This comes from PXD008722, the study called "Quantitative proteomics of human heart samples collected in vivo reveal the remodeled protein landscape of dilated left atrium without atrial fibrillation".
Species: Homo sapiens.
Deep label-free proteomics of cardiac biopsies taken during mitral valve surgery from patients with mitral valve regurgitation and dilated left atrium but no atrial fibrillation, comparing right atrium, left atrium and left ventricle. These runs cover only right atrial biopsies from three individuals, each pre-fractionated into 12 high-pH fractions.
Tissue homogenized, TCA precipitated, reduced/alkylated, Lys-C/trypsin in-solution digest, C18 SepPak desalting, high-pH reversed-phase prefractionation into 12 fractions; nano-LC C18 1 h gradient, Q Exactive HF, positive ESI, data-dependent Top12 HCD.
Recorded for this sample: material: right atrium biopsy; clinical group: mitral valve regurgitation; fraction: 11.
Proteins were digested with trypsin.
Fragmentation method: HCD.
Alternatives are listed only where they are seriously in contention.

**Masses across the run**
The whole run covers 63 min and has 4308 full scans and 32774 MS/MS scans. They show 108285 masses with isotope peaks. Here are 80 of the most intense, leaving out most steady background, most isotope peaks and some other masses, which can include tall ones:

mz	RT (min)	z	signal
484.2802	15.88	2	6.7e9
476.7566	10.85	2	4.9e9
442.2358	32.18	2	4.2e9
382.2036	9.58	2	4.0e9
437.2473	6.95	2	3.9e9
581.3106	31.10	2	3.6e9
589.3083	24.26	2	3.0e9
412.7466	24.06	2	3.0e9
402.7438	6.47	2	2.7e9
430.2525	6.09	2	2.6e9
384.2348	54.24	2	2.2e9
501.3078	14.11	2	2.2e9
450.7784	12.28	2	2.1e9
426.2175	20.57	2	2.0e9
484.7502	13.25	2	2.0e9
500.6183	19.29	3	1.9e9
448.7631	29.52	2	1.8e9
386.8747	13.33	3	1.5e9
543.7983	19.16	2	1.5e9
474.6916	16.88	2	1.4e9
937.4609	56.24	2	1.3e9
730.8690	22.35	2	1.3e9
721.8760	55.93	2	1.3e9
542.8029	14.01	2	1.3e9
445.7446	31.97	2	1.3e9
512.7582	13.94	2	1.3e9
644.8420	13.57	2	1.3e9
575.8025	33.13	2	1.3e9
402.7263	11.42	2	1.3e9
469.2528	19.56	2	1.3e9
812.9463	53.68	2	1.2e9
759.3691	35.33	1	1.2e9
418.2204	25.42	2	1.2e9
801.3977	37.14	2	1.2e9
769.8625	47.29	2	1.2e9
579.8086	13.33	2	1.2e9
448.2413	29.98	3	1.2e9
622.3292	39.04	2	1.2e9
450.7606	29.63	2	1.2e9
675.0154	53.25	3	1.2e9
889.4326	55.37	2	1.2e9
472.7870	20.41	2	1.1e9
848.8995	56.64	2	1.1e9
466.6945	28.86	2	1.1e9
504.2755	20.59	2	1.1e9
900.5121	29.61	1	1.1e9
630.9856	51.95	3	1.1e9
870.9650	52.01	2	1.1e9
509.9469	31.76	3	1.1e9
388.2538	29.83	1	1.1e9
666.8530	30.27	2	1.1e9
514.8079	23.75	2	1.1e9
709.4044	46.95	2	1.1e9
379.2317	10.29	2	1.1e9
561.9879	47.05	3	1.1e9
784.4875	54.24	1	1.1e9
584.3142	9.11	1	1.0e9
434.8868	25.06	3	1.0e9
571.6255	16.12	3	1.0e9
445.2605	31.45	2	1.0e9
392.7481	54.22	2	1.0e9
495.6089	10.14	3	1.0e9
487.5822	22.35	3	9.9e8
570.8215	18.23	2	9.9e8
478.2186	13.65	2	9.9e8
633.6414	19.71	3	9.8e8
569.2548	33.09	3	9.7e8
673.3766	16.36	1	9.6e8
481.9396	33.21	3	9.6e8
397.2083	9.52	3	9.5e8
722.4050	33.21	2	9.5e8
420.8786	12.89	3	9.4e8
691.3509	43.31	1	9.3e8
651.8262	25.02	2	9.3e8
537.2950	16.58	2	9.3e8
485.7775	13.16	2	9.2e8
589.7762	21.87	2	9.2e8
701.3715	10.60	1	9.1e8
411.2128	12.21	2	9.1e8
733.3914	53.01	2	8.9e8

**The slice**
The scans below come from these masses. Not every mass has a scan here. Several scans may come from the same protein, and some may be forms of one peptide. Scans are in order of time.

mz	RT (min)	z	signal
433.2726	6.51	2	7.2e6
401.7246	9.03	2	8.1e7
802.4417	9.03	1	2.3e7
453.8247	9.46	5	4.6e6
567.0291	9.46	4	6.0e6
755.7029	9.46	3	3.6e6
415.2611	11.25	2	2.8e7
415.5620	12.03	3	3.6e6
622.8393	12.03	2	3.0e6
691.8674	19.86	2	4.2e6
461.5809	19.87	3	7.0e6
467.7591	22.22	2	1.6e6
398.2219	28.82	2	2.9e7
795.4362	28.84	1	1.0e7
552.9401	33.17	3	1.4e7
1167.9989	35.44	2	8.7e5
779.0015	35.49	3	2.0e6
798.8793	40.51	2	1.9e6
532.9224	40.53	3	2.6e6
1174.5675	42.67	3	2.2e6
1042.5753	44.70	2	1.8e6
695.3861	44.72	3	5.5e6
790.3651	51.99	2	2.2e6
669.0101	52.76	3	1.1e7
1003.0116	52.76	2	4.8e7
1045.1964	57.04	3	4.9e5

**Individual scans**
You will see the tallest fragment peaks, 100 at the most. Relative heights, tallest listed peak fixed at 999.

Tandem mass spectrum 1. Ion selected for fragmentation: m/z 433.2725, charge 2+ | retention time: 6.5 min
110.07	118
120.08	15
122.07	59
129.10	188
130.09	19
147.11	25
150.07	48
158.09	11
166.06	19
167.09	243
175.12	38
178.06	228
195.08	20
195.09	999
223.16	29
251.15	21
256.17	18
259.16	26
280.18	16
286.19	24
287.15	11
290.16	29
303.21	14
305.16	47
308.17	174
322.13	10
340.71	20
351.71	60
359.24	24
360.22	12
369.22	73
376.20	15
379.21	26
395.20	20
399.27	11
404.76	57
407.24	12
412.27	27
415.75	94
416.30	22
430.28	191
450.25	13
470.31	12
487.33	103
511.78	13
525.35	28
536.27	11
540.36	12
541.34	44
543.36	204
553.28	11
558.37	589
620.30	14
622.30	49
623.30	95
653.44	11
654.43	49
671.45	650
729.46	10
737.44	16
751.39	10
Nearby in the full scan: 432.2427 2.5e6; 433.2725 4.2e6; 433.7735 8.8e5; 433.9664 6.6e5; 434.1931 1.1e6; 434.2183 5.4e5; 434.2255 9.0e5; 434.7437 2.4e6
Annotation:
195.09 → b2+
671.45 → y6+
558.37 → y5+
167.09 → a2+
129.10 → y1-H2O+
308.17 → b3+
110.07 → immonium H
487.33 → y4+
351.71 → b7-NH3++
404.76 → y7++
654.43 → y6-NH3+
541.34 → y5-NH3+
223.16 → internal-HI-CO
290.16 → b3-H2O+
412.27 → internal-AALR
379.21 → b4+
147.11 → y1+
286.19 → y2-NH3+
416.30 → y3+
251.15 → internal-HI
130.09 → y1-NH3+
256.17 → internal-IAA
280.18 → a3+
303.21 → y2+
450.25 → b5+
470.31 → y4-NH3+
360.22 → b7++
399.27 → y3-NH3+
Possible peptides:
1. GHIAALRK	99%
Protein: UDP-glucose 4-epimerase (GALE, Q14376)

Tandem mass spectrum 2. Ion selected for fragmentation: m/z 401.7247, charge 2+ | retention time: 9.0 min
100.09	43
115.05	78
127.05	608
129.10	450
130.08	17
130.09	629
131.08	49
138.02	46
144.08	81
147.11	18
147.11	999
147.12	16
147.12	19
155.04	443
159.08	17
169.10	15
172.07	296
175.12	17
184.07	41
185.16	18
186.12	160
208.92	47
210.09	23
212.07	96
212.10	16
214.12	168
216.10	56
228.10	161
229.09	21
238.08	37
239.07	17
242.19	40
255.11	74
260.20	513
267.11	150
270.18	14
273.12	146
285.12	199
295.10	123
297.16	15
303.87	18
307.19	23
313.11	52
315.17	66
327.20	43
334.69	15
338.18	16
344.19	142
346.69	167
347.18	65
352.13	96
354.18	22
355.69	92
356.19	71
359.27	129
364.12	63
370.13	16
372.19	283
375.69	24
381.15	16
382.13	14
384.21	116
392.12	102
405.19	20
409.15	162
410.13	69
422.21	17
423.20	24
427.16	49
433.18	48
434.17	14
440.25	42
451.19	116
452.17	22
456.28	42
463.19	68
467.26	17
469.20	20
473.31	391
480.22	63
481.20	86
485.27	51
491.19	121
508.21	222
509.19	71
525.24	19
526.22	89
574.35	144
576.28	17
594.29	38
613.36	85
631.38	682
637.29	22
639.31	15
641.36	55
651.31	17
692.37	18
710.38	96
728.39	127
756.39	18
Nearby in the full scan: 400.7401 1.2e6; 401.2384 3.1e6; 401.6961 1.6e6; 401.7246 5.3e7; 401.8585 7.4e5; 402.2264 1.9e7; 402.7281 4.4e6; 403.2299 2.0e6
Annotation:
147.11 → y1+
631.38 → y6+
130.09 → y1-NH3+
260.20 → y2+
129.10 → y1-H2O+
155.04 → b2-NH3+
473.31 → y4+
172.07 → b2+
372.19 → internal-GTNV
214.12 → internal-NV
186.12 → internal-NV-CO
273.12 → internal-NGT
574.35 → y5+
359.27 → y3+
728.39 → y7-NH3+
212.07 → b3-NH3+
526.22 → b6-NH3+
613.36 → y6-H2O+
144.08 → a2+
255.11 → internal-NGT-H2O
315.17 → internal-TNV
216.10 → internal-TN
313.11 → b4-NH3+
427.16 → b5-NH3+
131.08 → internal-GT-CO
327.20 → internal-NVI
456.28 → y4-NH3+
242.19 → y2-H2O+
307.19 → y6-H2O++
229.09 → b3+
525.24 → b6-H2O+
159.08 → internal-GT
297.16 → internal-TNV-H2O
639.31 → b7-NH3+
Possible peptides:
1. GNGTNVIK	99%
Protein: Mitochondrial adenyl nucleotide antiporter SLC25A24 (SLC25A24, Q6NUK1)

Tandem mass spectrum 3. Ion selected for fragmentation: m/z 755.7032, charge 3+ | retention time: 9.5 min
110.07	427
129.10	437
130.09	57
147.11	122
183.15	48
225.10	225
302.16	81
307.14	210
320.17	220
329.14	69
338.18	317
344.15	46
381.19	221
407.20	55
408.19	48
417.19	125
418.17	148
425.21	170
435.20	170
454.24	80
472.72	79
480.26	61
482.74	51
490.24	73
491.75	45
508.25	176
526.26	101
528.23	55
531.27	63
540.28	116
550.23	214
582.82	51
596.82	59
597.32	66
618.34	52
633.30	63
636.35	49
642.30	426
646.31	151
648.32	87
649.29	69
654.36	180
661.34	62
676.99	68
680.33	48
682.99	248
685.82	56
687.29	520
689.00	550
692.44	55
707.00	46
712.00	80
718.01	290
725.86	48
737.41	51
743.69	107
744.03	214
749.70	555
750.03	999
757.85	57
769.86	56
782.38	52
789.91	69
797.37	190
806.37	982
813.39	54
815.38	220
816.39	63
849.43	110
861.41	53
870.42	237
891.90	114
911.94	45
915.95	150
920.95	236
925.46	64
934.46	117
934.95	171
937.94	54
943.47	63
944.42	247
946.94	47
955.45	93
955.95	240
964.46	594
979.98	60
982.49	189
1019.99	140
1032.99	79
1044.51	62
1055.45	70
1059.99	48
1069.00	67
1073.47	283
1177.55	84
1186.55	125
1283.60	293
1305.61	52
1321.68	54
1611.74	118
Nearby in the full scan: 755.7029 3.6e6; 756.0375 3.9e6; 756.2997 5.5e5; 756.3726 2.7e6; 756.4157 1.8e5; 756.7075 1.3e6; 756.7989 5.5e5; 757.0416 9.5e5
Annotation:
750.03 → prec-NH3+++
806.37 → y14++
964.46 → y17++
749.70 → prec-H2O+++
689.00 → y18+++
687.29 → y5+
129.10 → y1-H2O+
110.07 → immonium H
642.30 → y10++
338.18 → b3+
1283.60 → y10+
718.01 → y19+++
1073.47 → y8+
944.42 → y7+
955.95 → y17-NH3++
870.42 → y15++
920.95 → y16++
225.10 → internal-SH
381.19 → internal-KHD
320.17 → b3-H2O+
815.38 → y6+
550.23 → y4+
307.14 → y2+
797.37 → y6-H2O+
982.49 → b10+
654.36 → b6+
508.25 → b5-H2O+
425.21 → b4+
435.20 → y3+
915.95 → b17++
418.17 → y3-NH3+
417.19 → y3-H2O+
1186.55 → y9+
147.11 → y1+
1611.74 → y14+
540.28 → b11++
849.43 → b16-H2O++
526.26 → b5+
955.45 → y17-H2O++
454.24 → internal-HSTK
472.72 → y7++
1032.99 → y18++
1055.45 → y8-H2O+
329.14 → internal-PSGS
789.91 → b15++
597.32 → internal-PLEEK
633.30 → y10-H2O++
531.27 → b11-H2O++
661.34 → b13++
979.98 → b18++
596.82 → b12++
757.85 → y13++
130.09 → y1-NH3+
685.82 → y11++
528.23 → y8-H2O++
407.20 → b4-H2O+
1321.68 → b13+
861.41 → y15-H2O++
482.74 → b10-H2O++
636.35 → b6-H2O+
408.19 → y6++
725.86 → b14++
1059.99 → b19++
344.15 → y5++
491.75 → b10++
911.94 → y16-H2O++
Possible peptides:
1. LSHSTKPSGSPLEEKHDQC(cam)K	99%
Protein: Matrilin-2 (MATN2, O00339)

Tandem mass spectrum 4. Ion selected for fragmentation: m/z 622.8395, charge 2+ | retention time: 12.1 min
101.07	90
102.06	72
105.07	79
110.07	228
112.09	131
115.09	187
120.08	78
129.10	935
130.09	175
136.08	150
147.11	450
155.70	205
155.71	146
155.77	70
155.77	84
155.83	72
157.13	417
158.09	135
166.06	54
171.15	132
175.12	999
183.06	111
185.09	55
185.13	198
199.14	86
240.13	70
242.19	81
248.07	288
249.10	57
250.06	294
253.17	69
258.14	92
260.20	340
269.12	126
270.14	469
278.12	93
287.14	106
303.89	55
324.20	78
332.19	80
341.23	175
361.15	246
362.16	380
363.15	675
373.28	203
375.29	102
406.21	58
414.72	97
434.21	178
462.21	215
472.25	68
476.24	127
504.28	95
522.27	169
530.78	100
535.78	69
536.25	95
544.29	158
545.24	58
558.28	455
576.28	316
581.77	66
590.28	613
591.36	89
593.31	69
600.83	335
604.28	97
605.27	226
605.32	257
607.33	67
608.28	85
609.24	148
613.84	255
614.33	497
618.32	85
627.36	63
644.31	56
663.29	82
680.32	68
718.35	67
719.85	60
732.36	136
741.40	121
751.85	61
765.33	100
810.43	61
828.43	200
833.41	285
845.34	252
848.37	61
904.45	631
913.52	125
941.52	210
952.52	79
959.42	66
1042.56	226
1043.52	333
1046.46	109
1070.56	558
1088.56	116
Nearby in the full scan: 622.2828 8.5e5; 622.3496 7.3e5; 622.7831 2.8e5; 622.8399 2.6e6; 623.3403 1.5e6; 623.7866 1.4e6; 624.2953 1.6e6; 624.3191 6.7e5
Annotation:
175.12 → y1+
904.45 → y8+
1070.56 → b10+
614.33 → prec-NH3++
157.13 → a2+
1043.52 → y9-NH3+
833.41 → y7+
613.84 → prec-H2O++
1042.56 → a10+
941.52 → b9+
828.43 → b8+
185.13 → b2+
341.23 → b3+
522.27 → y9-NH3++
732.36 → y6+
158.09 → y1-NH3+
112.09 → immonium R-NH3
913.52 → a9+
741.40 → b7+
287.14 → y2-NH3+
530.78 → y9++
414.72 → b8++
504.28 → y4+
618.32 → y5+
324.20 → b3-NH3+
102.06 → immonium E
627.36 → b6+
Possible peptides:
1. ALRATNNSLER	99%
Protein: Ubiquitin carboxyl-terminal hydrolase 5 (USP5, P45974)

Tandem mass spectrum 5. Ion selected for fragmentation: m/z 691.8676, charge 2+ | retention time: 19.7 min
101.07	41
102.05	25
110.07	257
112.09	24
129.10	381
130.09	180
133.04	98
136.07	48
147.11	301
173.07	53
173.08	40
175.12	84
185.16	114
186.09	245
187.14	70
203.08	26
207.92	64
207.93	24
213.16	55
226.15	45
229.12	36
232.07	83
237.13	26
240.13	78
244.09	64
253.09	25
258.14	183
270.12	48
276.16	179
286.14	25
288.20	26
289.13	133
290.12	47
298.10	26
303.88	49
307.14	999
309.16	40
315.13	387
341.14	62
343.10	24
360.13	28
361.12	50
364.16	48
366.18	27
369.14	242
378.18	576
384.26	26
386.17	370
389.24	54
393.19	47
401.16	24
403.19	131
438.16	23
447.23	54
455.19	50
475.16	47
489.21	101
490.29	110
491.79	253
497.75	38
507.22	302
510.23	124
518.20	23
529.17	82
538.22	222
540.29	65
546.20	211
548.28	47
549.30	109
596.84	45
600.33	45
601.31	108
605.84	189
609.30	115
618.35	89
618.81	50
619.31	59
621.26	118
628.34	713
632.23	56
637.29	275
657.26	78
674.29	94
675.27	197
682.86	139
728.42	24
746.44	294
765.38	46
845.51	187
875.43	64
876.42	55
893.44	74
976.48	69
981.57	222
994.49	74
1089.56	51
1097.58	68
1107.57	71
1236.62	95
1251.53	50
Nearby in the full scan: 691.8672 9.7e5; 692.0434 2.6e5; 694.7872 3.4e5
Annotation:
129.10 → y1-H2O+
147.11 → y1+
746.44 → y6+
637.29 → b6+
110.07 → immonium H
491.79 → y8++
538.22 → b5+
605.84 → y10++
845.51 → y7+
258.14 → a3+
130.09 → y1-NH3+
276.16 → y2+
682.86 → prec-H2O++
510.23 → a5+
609.30 → a6+
490.29 → y4+
549.30 → y9++
601.31 → y5-NH3+
1236.62 → b11+
618.35 → y5+
893.44 → b8+
994.49 → b9+
1107.57 → b10+
976.48 → b9-H2O+
1097.58 → y9+
540.29 → y9-H2O++
875.43 → b8-H2O+
619.31 → b11++ iso1
876.42 → b8-NH3+
447.23 → b8++
389.24 → y3+
1089.56 → b10-H2O+
618.81 → b11++
765.38 → b7+
600.33 → y5-H2O+
596.84 → y10-H2O++
101.07 → immonium Q
497.75 → b9++
366.18 → internal-IDH
102.05 → immonium E
286.14 → b3+
728.42 → y6-H2O+
401.16 → b4+
Possible peptides:
1. GDIDHVKQTLEK	99%
Protein: Leucine-rich PPR motif-containing protein, mitochondrial (LRPPRC, P42704)

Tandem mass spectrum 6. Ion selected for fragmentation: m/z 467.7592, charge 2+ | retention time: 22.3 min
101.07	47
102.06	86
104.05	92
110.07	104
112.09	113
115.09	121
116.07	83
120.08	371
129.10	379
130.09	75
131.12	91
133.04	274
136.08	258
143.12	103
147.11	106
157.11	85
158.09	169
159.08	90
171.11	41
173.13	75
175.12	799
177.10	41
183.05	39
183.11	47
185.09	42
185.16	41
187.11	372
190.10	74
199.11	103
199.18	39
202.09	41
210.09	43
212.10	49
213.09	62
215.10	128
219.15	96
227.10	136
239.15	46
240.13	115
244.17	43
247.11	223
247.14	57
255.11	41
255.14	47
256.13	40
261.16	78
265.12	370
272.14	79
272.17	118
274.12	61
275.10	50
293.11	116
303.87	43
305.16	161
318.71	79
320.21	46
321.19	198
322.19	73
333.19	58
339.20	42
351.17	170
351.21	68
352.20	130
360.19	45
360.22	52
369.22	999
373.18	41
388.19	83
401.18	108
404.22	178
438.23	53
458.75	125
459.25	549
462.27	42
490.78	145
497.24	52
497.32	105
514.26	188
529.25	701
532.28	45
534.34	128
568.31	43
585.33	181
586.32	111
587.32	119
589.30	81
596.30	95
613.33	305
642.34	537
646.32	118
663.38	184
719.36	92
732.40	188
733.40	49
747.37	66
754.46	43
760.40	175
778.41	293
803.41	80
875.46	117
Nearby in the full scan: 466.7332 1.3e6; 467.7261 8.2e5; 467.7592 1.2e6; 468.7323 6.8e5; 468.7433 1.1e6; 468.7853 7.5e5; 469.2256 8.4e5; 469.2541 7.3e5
Annotation:
175.12 → y1+
459.25 → prec-NH3++
120.08 → immonium F
613.33 → b5+
778.41 → y6+
732.40 → a6+
514.26 → b4+
663.38 → y5+
585.33 → a5+
404.22 → y3-NH3+
760.40 → b6+
158.09 → y1-NH3+
305.16 → y2-NH3+
534.34 → y4+
458.75 → prec-H2O++
112.09 → immonium R-NH3
401.18 → b3+
596.30 → b5-NH3+
102.06 → immonium E
157.11 → y1-H2O+
272.14 → b2+
322.19 → y2+
497.24 → b4-NH3+
255.11 → b2-NH3+
373.18 → a3+
Possible peptides:
1. RDELVFR	99%
Protein: Histone deacetylase 11 (HDAC11, Q96DB2)

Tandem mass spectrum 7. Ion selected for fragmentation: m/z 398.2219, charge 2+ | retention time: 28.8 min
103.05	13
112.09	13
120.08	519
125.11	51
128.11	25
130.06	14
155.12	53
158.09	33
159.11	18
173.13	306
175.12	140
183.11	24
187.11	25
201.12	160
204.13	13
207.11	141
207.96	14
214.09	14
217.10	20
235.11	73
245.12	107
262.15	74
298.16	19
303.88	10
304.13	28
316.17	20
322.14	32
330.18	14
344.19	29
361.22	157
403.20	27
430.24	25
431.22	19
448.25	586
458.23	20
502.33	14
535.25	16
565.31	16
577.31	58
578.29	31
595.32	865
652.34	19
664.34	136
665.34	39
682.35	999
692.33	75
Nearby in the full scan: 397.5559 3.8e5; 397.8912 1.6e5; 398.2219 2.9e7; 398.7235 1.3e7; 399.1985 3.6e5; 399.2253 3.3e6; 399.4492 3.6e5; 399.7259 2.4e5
Annotation:
682.35 → y6+
595.32 → y5+
448.25 → y4+
120.08 → immonium F
173.13 → a2+
201.12 → b2+
361.22 → y3+
207.11 → internal-SF-CO
175.12 → y1+
664.34 → y6-H2O+
245.12 → y2-NH3+
262.15 → y2+
235.11 → internal-SF
577.31 → y5-H2O+
158.09 → y1-NH3+
322.14 → internal-SFS
578.29 → y5-NH3+
344.19 → y3-NH3+
304.13 → internal-SFS-H2O
187.11 → internal-SV
430.24 → y4-H2O+
183.11 → b2-H2O+
217.10 → internal-SF-H2O
431.22 → y4-NH3+
298.16 → y5++
159.11 → internal-SV-CO
330.18 → b3-H2O+
112.09 → immonium R-NH3
Possible peptides:
1. LSFSVSR	99%
Protein: Large ribosomal subunit protein mL43 (MRPL43, Q8N983)

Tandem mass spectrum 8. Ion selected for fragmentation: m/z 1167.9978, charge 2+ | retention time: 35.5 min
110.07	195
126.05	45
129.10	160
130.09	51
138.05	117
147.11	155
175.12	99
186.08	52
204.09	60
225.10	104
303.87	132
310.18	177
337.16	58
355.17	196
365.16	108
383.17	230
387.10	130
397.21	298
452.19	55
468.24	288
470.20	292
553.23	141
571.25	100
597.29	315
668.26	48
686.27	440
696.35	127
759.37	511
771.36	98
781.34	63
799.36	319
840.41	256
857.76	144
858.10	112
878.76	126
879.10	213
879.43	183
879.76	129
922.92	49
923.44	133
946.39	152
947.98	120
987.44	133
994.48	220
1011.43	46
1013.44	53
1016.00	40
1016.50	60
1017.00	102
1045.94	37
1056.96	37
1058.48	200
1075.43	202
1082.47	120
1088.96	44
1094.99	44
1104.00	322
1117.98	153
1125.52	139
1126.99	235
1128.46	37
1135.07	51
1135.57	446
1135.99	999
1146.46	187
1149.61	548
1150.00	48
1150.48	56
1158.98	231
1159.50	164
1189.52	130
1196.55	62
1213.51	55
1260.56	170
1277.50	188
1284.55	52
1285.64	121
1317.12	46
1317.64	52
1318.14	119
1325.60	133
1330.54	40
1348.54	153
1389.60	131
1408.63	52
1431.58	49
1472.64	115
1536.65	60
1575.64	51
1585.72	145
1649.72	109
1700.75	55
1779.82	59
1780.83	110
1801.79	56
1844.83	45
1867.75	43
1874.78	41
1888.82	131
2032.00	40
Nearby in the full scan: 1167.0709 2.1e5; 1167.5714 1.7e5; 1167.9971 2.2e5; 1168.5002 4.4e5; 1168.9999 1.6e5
Annotation:
686.27 → b7+
799.36 → b8+
597.29 → y5+
397.21 → y3+
470.20 → b5+
468.24 → y4+
840.41 → y8+
383.17 → b4+
994.48 → y10-CH4SO+
1075.43 → b10+
1058.48 → y10+
355.17 → a4+
110.07 → immonium H
1277.50 → b12+
1146.46 → b11+
310.18 → y2+
1260.56 → y12+
129.10 → y1-H2O+
147.11 → y1+
1348.54 → b13+
946.39 → b9+
1585.72 → y15-CH4SO+
553.23 → b6-H2O+
1125.52 → y11-CH4SO+
1325.60 → y13-CH4SO+
987.44 → y9+
923.44 → y9-CH4SO+
1888.82 → y18-CH4SO+
1389.60 → y13+
1189.52 → y11+
696.35 → y6+
1082.47 → b11-CH4SO+
1472.64 → y14-CH4SO+
1649.72 → y15+
365.16 → b4-H2O+
225.10 → internal-SH
571.25 → b6+
771.36 → a8+
781.34 → b8-H2O+
1196.55 → y12-CH4SO+
1536.65 → y14+
1801.79 → y17-CH4SO+
452.19 → b5-H2O+
1213.51 → b12-CH4SO+
1700.75 → y16-CH4SO+
1284.55 → b13-CH4SO+
1575.64 → b16-CH4SO+
130.09 → y1-NH3+
1431.58 → b14-CH4SO+
668.26 → b7-H2O+
1088.96 → y20++
1867.75 → b18+
1874.78 → b19-CH4SO+
1330.54 → b13-H2O+
1056.96 → y20-CH4SO++
1128.46 → b11-H2O+
Possible peptides:
1. ASSHSTDLM(ox)EAMAM(ox)GSVEASYK	99%
Protein: Isoform M1 of Pyruvate kinase PKM (PKM, P14618-2)

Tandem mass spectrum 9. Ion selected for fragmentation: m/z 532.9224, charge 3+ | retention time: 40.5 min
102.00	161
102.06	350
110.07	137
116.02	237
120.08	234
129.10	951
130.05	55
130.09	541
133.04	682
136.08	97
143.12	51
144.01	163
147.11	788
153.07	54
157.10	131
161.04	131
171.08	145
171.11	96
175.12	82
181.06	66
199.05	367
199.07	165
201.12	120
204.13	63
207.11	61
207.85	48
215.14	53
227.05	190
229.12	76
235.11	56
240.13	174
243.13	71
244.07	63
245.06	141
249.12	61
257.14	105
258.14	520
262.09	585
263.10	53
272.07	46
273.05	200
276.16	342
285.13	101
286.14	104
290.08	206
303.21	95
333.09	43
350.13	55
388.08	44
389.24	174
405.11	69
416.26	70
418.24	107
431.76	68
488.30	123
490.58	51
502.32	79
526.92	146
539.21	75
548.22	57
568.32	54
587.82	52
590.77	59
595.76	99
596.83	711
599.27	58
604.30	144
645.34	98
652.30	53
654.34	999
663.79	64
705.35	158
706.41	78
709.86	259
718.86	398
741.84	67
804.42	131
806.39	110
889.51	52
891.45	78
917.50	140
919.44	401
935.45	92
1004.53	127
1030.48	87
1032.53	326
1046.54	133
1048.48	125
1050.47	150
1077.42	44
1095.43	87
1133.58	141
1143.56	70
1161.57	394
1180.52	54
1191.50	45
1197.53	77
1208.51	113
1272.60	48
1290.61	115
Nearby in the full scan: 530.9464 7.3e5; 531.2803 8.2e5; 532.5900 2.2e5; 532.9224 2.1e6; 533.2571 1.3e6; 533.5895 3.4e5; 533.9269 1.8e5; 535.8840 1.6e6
Annotation:
654.34 → y11++
129.10 → y1-H2O+
147.11 → y1+
596.83 → y10++
133.04 → a1+
262.09 → a2+
130.09 → y1-NH3+
258.14 → y2-H2O+
718.86 → y12++
102.06 → immonium E
276.16 → y2+
709.86 → y12-H2O++
120.08 → immonium F
290.08 → b2+
389.24 → y3+
526.92 → prec-H2O+++
488.30 → y8++
1208.51 → b10+
595.76 → b10-H2O++
645.34 → y11-H2O++
1095.43 → b9+
502.32 → y4+
706.41 → y6+
539.21 → b9-H2O++
243.13 → internal-LE
405.11 → b3+
431.76 → y7++
548.22 → b9++
568.32 → y9++
1180.52 → a10+
215.14 → internal-LE-CO
652.30 → b11-H2O++
587.82 → y10-H2O++
272.07 → b2-H2O+
1191.50 → b10-NH3+
1077.42 → b9-H2O+
333.09 → internal-DGC(cam)
Possible peptides:
1. C(cam)EDGC(cam)IRGFLLEK	99%
Protein: Glutaryl-CoA dehydrogenase, mitochondrial (GCDH, Q92947)

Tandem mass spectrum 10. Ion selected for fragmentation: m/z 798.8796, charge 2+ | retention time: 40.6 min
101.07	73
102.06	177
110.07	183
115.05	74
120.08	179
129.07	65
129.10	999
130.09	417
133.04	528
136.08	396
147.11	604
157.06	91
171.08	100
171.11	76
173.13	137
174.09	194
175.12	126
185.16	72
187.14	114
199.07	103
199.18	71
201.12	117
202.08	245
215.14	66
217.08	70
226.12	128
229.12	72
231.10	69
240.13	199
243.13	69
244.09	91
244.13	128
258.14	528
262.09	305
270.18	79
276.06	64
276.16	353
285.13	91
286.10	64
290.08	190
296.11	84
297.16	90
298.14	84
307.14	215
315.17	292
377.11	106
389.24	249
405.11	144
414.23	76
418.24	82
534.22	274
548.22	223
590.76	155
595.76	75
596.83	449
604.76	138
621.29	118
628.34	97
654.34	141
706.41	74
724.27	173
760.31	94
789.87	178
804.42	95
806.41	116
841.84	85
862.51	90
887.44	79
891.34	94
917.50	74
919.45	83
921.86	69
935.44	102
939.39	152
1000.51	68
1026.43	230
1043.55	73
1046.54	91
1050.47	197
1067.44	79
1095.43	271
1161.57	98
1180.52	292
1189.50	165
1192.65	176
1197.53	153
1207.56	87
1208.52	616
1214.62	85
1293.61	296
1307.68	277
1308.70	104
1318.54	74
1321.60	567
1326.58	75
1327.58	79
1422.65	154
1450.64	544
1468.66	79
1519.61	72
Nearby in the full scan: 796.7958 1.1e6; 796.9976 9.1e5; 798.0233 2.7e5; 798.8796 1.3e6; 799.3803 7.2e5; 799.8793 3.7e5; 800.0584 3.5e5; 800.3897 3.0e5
The same neutral mass as scan 9, at another charge and at about the same time. Shared peaks include scan 9's b9++, b10+, y1+, y2+, y3+, y6+, y10++ and y11++.
Annotation:
129.10 → y1-H2O+
1208.52 → b10+
147.11 → y1+
1321.60 → b11+
1450.64 → b12+
133.04 → a1+
258.14 → y2-H2O+
596.83 → y10++
130.09 → y1-NH3+
276.16 → y2+
262.09 → a2+
1293.61 → a11+
1180.52 → a10+
1307.68 → y11+
1095.43 → b9+
389.24 → y3+
548.22 → b9++
290.08 → b2+
120.08 → immonium F
789.87 → prec-H2O++
102.06 → immonium E
1192.65 → y10+
1422.65 → a12+
405.11 → b3+
654.34 → y11++
604.76 → b10++
377.11 → a3+
891.34 → b7+
862.51 → y7+
1067.44 → a9+
595.76 → b10-H2O++
706.41 → y6+
243.13 → internal-LE
215.14 → internal-LE-CO
Possible peptides:
1. C(cam)EDGC(cam)IRGFLLEK	99%
Protein: Glutaryl-CoA dehydrogenase, mitochondrial (GCDH, Q92947)

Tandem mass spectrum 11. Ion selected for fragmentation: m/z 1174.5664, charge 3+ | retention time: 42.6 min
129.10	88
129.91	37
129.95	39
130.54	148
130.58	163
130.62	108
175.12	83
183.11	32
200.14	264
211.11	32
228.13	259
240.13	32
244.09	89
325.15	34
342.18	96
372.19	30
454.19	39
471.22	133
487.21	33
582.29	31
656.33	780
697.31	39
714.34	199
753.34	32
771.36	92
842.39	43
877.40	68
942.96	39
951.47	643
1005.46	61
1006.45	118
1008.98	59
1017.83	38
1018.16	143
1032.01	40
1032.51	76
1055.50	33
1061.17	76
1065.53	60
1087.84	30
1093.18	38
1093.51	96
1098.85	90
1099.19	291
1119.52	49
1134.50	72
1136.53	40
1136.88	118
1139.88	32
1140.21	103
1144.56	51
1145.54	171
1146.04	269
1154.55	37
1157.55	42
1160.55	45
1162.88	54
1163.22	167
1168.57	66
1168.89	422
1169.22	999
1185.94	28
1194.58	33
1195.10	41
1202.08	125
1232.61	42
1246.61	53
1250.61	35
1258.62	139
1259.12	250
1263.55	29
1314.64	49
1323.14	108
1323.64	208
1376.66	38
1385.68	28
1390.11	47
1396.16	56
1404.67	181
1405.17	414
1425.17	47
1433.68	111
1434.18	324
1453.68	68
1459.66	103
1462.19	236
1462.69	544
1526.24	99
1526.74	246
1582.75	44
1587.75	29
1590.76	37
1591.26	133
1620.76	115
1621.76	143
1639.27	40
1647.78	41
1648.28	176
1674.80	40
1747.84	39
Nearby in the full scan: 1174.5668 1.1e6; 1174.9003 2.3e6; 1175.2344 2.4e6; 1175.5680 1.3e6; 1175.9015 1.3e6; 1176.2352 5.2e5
Annotation: nothing assigned
Possible peptides: unknown

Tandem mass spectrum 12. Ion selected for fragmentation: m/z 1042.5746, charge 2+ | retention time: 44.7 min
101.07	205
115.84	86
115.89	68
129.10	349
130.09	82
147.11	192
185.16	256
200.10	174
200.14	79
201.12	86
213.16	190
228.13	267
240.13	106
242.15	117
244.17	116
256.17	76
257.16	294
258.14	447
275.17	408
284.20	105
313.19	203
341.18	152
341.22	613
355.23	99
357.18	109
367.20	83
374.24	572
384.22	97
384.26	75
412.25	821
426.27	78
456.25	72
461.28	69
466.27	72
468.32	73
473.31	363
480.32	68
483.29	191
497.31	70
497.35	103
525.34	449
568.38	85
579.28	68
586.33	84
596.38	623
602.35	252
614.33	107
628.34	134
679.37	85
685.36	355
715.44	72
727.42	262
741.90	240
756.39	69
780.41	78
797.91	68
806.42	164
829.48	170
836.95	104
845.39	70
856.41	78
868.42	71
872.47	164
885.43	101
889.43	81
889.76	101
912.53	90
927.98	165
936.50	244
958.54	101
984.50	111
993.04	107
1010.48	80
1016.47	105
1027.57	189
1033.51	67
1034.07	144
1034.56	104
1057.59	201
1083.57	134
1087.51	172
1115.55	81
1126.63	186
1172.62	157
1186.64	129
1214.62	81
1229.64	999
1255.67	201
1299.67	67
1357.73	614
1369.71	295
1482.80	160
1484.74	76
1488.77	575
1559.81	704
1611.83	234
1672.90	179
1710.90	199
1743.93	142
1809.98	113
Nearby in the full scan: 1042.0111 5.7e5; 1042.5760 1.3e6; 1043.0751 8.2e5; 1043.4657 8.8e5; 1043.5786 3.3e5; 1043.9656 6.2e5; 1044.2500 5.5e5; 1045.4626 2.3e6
Annotation:
1229.64 → y11+
412.25 → b4+
1559.81 → y14+
596.38 → b6+
1357.73 → y12+
341.22 → b3+
1488.77 → y13+
374.24 → y3+
525.34 → b5+
258.14 → y2-NH3+
275.17 → y2+
473.31 → y4+
685.36 → b13++
129.10 → y1-H2O+
1369.71 → b13+
257.16 → y2-H2O+
228.13 → internal-NI
727.42 → b7+
185.16 → a2+
602.35 → y5+
936.50 → y17++
741.90 → b14++
1611.83 → b15+
101.07 → immonium Q
313.19 → internal-IQA
1057.59 → y9+
1255.67 → b12+
1710.90 → b16+
147.11 → y1+
213.16 → b2+
1027.57 → b10+
1126.63 → b11+
1672.90 → y15+
200.10 → internal-QA
829.48 → y7+
927.98 → y17-NH3++
806.42 → b15++
872.47 → y16++
1482.80 → b14+
1172.62 → y10+
1743.93 → y16+
628.34 → b12++
242.15 → internal-IQ
1809.98 → b17+
357.18 → internal-ENI
993.04 → y18++
836.95 → y15++
497.35 → a5+
384.22 → internal-QALA
912.53 → b9+
679.37 → y12++
568.38 → a6+
130.09 → y1-NH3+
200.14 → internal-NI-CO
426.27 → internal-IQAL
780.41 → y14++
256.17 → internal-ALA
384.26 → a4+
715.44 → y6+
456.25 → internal-VENI
797.91 → b15-NH3++
Possible peptides:
1. VIQALAMKGDVENIEVVQK	99%
Protein: Leucine-rich PPR motif-containing protein, mitochondrial (LRPPRC, P42704)

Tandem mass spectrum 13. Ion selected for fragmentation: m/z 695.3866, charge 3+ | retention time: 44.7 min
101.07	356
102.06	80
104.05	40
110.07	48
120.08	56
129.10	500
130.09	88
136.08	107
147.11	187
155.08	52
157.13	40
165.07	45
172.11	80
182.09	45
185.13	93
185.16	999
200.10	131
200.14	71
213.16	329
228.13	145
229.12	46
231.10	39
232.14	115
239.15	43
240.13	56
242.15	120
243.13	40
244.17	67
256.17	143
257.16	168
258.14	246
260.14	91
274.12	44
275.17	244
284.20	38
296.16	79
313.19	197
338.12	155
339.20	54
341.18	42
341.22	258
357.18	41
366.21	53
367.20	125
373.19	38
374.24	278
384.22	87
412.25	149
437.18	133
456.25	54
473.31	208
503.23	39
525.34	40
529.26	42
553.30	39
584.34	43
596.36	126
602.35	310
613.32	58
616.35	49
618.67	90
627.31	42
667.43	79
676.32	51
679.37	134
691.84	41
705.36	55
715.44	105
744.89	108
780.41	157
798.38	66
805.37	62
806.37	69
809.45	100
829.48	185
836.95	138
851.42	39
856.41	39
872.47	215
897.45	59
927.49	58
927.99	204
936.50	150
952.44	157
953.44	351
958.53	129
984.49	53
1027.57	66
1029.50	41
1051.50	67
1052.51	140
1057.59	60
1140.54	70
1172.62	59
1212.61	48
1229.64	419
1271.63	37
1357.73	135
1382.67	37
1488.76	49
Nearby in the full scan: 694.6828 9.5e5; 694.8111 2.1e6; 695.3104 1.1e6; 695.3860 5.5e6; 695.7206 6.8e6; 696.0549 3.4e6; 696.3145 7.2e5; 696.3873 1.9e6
Same neutral mass as scan 12, in a different charge state and at about the same time. Recurring here: that scan's y11+, y12+, y12++, y13+, y14++, y15++, y16++ and y17++.
Annotation:
185.16 → a2+
129.10 → y1-H2O+
1229.64 → y11+
101.07 → immonium Q
213.16 → b2+
602.35 → y5+
374.24 → y3+
341.22 → b3+
258.14 → y2-NH3+
275.17 → y2+
872.47 → y16++
473.31 → y4+
927.99 → y17-NH3++
313.19 → internal-IQA
147.11 → y1+
829.48 → y7+
257.16 → y2-H2O+
780.41 → y14++
936.50 → y17++
412.25 → b4+
228.13 → internal-NI
256.17 → internal-ALA
836.95 → y15++
1357.73 → y12+
679.37 → y12++
200.10 → internal-QA
242.15 → internal-IQ
744.89 → y13++
715.44 → y6+
185.13 → internal-AL
260.14 → internal-MK
130.09 → y1-NH3+
384.22 → internal-QALA
102.06 → immonium E
172.11 → internal-QA-CO
200.14 → internal-NI-CO
1057.59 → y9+
1172.62 → y10+
927.49 → y17-H2O++
456.25 → internal-VENI
1488.76 → y13+
1212.61 → y11-NH3+
229.12 → internal-VE
584.34 → y5-H2O+
357.18 → internal-ENI
157.13 → internal-AL-CO
243.13 → internal-IE
104.05 → immonium M
525.34 → b5+
Possible peptides:
1. VIQALAMKGDVENIEVVQK	99%
Protein: Leucine-rich PPR motif-containing protein, mitochondrial (LRPPRC, P42704)

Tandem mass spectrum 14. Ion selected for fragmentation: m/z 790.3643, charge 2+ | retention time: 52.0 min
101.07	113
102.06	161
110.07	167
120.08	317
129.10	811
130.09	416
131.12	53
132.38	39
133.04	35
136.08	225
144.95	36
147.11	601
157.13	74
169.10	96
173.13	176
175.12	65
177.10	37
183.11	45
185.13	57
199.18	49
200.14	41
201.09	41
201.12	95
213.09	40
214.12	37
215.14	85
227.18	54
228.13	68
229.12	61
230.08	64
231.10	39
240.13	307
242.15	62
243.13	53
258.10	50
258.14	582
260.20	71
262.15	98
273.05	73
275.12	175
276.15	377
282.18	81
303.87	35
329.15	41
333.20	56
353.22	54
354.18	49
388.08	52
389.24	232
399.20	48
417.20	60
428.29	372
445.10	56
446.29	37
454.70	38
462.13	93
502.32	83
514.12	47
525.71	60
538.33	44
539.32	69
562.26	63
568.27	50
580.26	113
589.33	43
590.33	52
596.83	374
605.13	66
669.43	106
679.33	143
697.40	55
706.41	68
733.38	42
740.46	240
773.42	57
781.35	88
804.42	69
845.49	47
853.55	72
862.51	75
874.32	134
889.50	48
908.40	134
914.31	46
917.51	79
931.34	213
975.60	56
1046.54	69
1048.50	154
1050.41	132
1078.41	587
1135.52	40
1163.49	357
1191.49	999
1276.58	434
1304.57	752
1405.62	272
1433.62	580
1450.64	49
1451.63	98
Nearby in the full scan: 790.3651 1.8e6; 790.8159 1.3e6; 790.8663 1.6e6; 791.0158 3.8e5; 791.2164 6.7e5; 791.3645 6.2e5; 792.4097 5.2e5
Against scan 10, the neutral mass is about 17.03 Da lighter. Shared peaks include scan 10's y1+, y2+, y3+, y6+, y7+ and y10++. Shifted by that mass: that scan's b2+ to 273.05, b3+ to 388.08, b7+ to 874.32, b9+ to 1078.41, b10+ to 1191.49.
Annotation:
1191.49 → b10+
129.10 → y1-H2O+
1304.57 → b11+
147.11 → y1+
1078.41 → b9+
258.14 → y2-H2O+
1433.62 → b12+
1276.58 → a11+
130.09 → y1-NH3+
276.15 → y2+
596.83 → y10++
1163.49 → a10+
120.08 → immonium F
1405.62 → a12+
389.24 → y3+
931.34 → b8+
102.06 → immonium E
874.32 → b7+
1050.41 → a9+
462.13 → internal-EDGC(cam)
781.35 → prec-H2O++
215.14 → internal-LE-CO
502.32 → y4+
862.51 → y7+
273.05 → b2+
706.41 → y6+
605.13 → b5+
975.60 → y8+
445.10 → b4+
227.18 → internal-LL
243.13 → internal-LE
388.08 → b3+
199.18 → internal-LL-CO
845.49 → y7-NH3+
914.31 → b8-NH3+
133.04 → immonium C(cam)
Possible peptides:
1. C(pyrocam)EDGC(cam)IRGFLLEK	75%
Protein: Glutaryl-CoA dehydrogenase, mitochondrial (GCDH, Q92947), if the peptide is right

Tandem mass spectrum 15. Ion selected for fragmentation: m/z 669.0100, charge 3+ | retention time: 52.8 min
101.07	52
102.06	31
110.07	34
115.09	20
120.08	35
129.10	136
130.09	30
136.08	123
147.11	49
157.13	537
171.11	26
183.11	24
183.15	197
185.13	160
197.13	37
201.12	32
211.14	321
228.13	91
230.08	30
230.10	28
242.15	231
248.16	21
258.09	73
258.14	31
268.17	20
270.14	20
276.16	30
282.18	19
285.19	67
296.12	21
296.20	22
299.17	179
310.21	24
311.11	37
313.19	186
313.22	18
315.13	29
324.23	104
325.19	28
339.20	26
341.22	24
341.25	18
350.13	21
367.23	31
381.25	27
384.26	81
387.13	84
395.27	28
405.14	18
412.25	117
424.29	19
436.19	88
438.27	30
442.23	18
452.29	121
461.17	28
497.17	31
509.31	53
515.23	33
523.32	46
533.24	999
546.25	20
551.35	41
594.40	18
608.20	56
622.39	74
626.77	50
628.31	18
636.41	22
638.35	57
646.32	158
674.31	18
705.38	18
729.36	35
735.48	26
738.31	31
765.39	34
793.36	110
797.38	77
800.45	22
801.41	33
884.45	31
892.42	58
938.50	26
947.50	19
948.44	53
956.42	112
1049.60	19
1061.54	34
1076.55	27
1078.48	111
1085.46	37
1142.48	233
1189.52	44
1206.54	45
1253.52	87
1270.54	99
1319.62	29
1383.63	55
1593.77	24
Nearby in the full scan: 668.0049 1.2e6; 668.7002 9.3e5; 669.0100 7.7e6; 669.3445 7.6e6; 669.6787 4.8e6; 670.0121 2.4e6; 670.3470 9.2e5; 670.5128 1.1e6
Annotation:
533.24 → y4+
157.13 → a2+
211.14 → internal-PL
1142.48 → y9+
242.15 → b3+
183.15 → internal-PL-CO
313.19 → b4+
299.17 → internal-IQG
185.13 → b2+
646.32 → y5+
129.10 → y1-H2O+
136.08 → immonium Y
452.29 → internal-PLIQ
412.25 → b5+
956.42 → y7+
1078.48 → y9-CH4SO+
793.36 → y6+
324.23 → internal-PLI
1270.54 → y10+
228.13 → internal-GAV
436.19 → y3+
1253.52 → y10-NH3+
387.13 → internal-PC(cam)E
384.26 → a5+
797.38 → y13++
622.39 → b7+
258.09 → internal-PC(cam)
285.19 → a4+
892.42 → y7-CH4SO+
638.35 → internal-PLIQGE
1383.63 → y11+
509.31 → b6+
101.07 → immonium Q
626.77 → y10-H2O++
147.11 → y1+
1206.54 → y10-CH4SO+
197.13 → internal-VP
1085.46 → y8+
311.11 → internal-YM(ox)
729.36 → y6-CH4SO+
765.39 → y13-CH4SO++
515.23 → y4-H2O+
497.17 → internal-GEYM(ox)
102.06 → immonium E
258.14 → y2-H2O+
276.16 → y2+
130.09 → y1-NH3+
315.13 → internal-QGE
1319.62 → y11-CH4SO+
230.10 → internal-PC(cam)-CO
325.19 → internal-GAVP
381.25 → internal-AVPL
735.48 → b8+
171.11 → internal-IG
310.21 → internal-VPL
1593.77 → y13+
341.22 → internal-IGAV
350.13 → internal-GEY
268.17 → internal-AVP
1049.60 → b11+
628.31 → y5-H2O+
594.40 → a7+
Possible peptides:
1. AIGAVPLIQGEYM(ox)IPC(cam)EK	99%
Protein: Cathepsin D (CTSD, P07339)

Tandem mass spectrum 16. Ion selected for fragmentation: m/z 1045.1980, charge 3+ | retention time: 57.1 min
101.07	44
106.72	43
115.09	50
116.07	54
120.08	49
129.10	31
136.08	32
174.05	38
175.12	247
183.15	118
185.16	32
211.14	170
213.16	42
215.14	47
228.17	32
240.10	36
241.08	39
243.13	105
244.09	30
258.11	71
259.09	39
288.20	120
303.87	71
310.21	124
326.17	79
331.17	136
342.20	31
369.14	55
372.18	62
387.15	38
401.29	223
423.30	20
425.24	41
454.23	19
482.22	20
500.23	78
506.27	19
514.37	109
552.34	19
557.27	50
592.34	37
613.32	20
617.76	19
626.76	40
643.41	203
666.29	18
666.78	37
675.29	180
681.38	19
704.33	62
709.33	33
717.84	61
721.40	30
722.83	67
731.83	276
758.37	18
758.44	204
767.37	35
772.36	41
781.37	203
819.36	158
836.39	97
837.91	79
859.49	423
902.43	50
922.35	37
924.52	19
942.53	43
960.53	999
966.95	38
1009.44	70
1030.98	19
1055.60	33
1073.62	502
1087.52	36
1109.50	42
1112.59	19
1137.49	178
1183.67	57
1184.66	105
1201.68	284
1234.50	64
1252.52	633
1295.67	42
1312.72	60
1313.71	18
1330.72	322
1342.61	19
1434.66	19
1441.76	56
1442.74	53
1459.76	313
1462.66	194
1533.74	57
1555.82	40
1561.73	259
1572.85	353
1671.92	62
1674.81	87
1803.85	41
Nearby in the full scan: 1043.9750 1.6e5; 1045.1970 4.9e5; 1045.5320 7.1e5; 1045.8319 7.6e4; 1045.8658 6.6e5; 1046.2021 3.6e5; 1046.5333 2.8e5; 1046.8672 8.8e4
Annotation:
960.53 → y8+
1252.52 → b10+
1073.62 → y9+
859.49 → y7+
1572.85 → y13+
1330.72 → y11+
1459.76 → y12+
1201.68 → y10+
731.83 → b12++
1561.73 → b13+
175.12 → y1+
401.29 → y3+
758.44 → y6+
781.37 → b13++
643.41 → y5+
1462.66 → b12+
675.29 → b11++
1137.49 → b9+
211.14 → internal-PL
819.36 → b7+
331.17 → b3+
310.21 → internal-PLV
288.20 → y2+
183.15 → internal-PL-CO
514.37 → y4+
243.13 → internal-LE
1184.66 → y10-NH3+
1674.81 → b14+
326.17 → internal-DPL
837.91 → b14++
500.23 → internal-LEEQ
258.11 → internal-EQ
1009.44 → b8+
722.83 → b12-H2O++
1234.50 → b10-H2O+
372.18 → internal-LEE
1671.92 → y14+
704.33 → b6+
1533.74 → a13+
1183.67 → y10-H2O+
1441.76 → y12-H2O+
369.14 → internal-EEQ-H2O
1442.74 → y12-NH3+
557.27 → b5+
902.43 → b15++
120.08 → immonium F
215.14 → internal-LT
101.07 → immonium Q
942.53 → y8-H2O+
1109.50 → a9+
213.16 → internal-LV
425.24 → internal-DPLV
1803.85 → b15+
772.36 → b13-H2O++
1555.82 → y13-NH3+
626.76 → b10++
241.08 → internal-EE-H2O
259.09 → internal-EE
966.95 → b16++
387.15 → internal-EEQ
666.78 → b11-NH3++
592.34 → y10-H2O++
240.10 → internal-EQ-H2O
1087.52 → b18++
1055.60 → y9-H2O+
185.16 → internal-LV-CO
342.20 → internal-VLE
244.09 → internal-QD
423.30 → internal-PLVL
681.38 → internal-PLVLEE
552.34 → internal-PLVLE
1030.98 → b17++
1434.66 → a12+
617.76 → b10-H2O++
454.23 → internal-QDPL
666.29 → b11-H2O++
Possible peptides:
1. SSRPEFDW(kyn)QDPLVLEEQLTTDEILIR	90%
Protein: Glutaryl-CoA dehydrogenase, mitochondrial (GCDH, Q92947)

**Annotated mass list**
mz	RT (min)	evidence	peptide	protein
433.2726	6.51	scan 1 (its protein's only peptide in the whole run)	GHIAALRK	GALE (rests on one peptide)
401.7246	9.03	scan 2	GNGTNVIK	SLC25A24
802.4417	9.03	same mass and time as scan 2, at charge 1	GNGTNVIK	SLC25A24
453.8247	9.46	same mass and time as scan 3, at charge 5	LSHSTKPSGSPLEEKHDQC(cam)K	MATN2
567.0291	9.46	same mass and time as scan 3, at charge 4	LSHSTKPSGSPLEEKHDQC(cam)K	MATN2
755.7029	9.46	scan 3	LSHSTKPSGSPLEEKHDQC(cam)K	MATN2
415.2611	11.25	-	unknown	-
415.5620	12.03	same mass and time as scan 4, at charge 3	ALRATNNSLER	USP5
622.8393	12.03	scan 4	ALRATNNSLER	USP5
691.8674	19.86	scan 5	GDIDHVKQTLEK	LRPPRC
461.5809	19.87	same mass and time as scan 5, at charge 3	GDIDHVKQTLEK	LRPPRC
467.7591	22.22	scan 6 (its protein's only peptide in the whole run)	RDELVFR	HDAC11 (rests on one peptide)
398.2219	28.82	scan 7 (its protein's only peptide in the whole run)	LSFSVSR	MRPL43 (rests on one peptide)
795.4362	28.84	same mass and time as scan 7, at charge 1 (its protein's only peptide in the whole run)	LSFSVSR	MRPL43 (rests on one peptide)
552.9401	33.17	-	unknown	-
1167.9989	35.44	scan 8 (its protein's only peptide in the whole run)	ASSHSTDLM(ox)EAMAM(ox)GSVEASYK	PKM (rests on one peptide)
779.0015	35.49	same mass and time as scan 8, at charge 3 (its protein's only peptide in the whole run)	ASSHSTDLM(ox)EAMAM(ox)GSVEASYK	PKM (rests on one peptide)
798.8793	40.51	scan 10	C(cam)EDGC(cam)IRGFLLEK	GCDH
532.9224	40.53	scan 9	C(cam)EDGC(cam)IRGFLLEK	GCDH
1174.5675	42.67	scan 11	unknown	-
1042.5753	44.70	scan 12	VIQALAMKGDVENIEVVQK	LRPPRC
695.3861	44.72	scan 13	VIQALAMKGDVENIEVVQK	LRPPRC
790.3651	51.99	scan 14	C(pyrocam)EDGC(cam)IRGFLLEK (uncertain)	GCDH, if the peptide is right
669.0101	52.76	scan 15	AIGAVPLIQGEYM(ox)IPC(cam)EK	CTSD
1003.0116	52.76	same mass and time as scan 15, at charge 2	AIGAVPLIQGEYM(ox)IPC(cam)EK	CTSD
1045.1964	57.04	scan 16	SSRPEFDW(kyn)QDPLVLEEQLTTDEILIR	GCDH

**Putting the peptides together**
- Scans 5, 12 and 13: 2 peptides of Leucine-rich PPR motif-containing protein, mitochondrial (LRPPRC, P42704). These scans cover residues 281-292 and 1145-1163 of its 1394 residues.
- Scans 9, 10 and 16: 2 peptides of Glutaryl-CoA dehydrogenase, mitochondrial (GCDH, Q92947). These scans cover residues 43-68 and 228-240 of its 438 residues. Scan 14 may belong here too.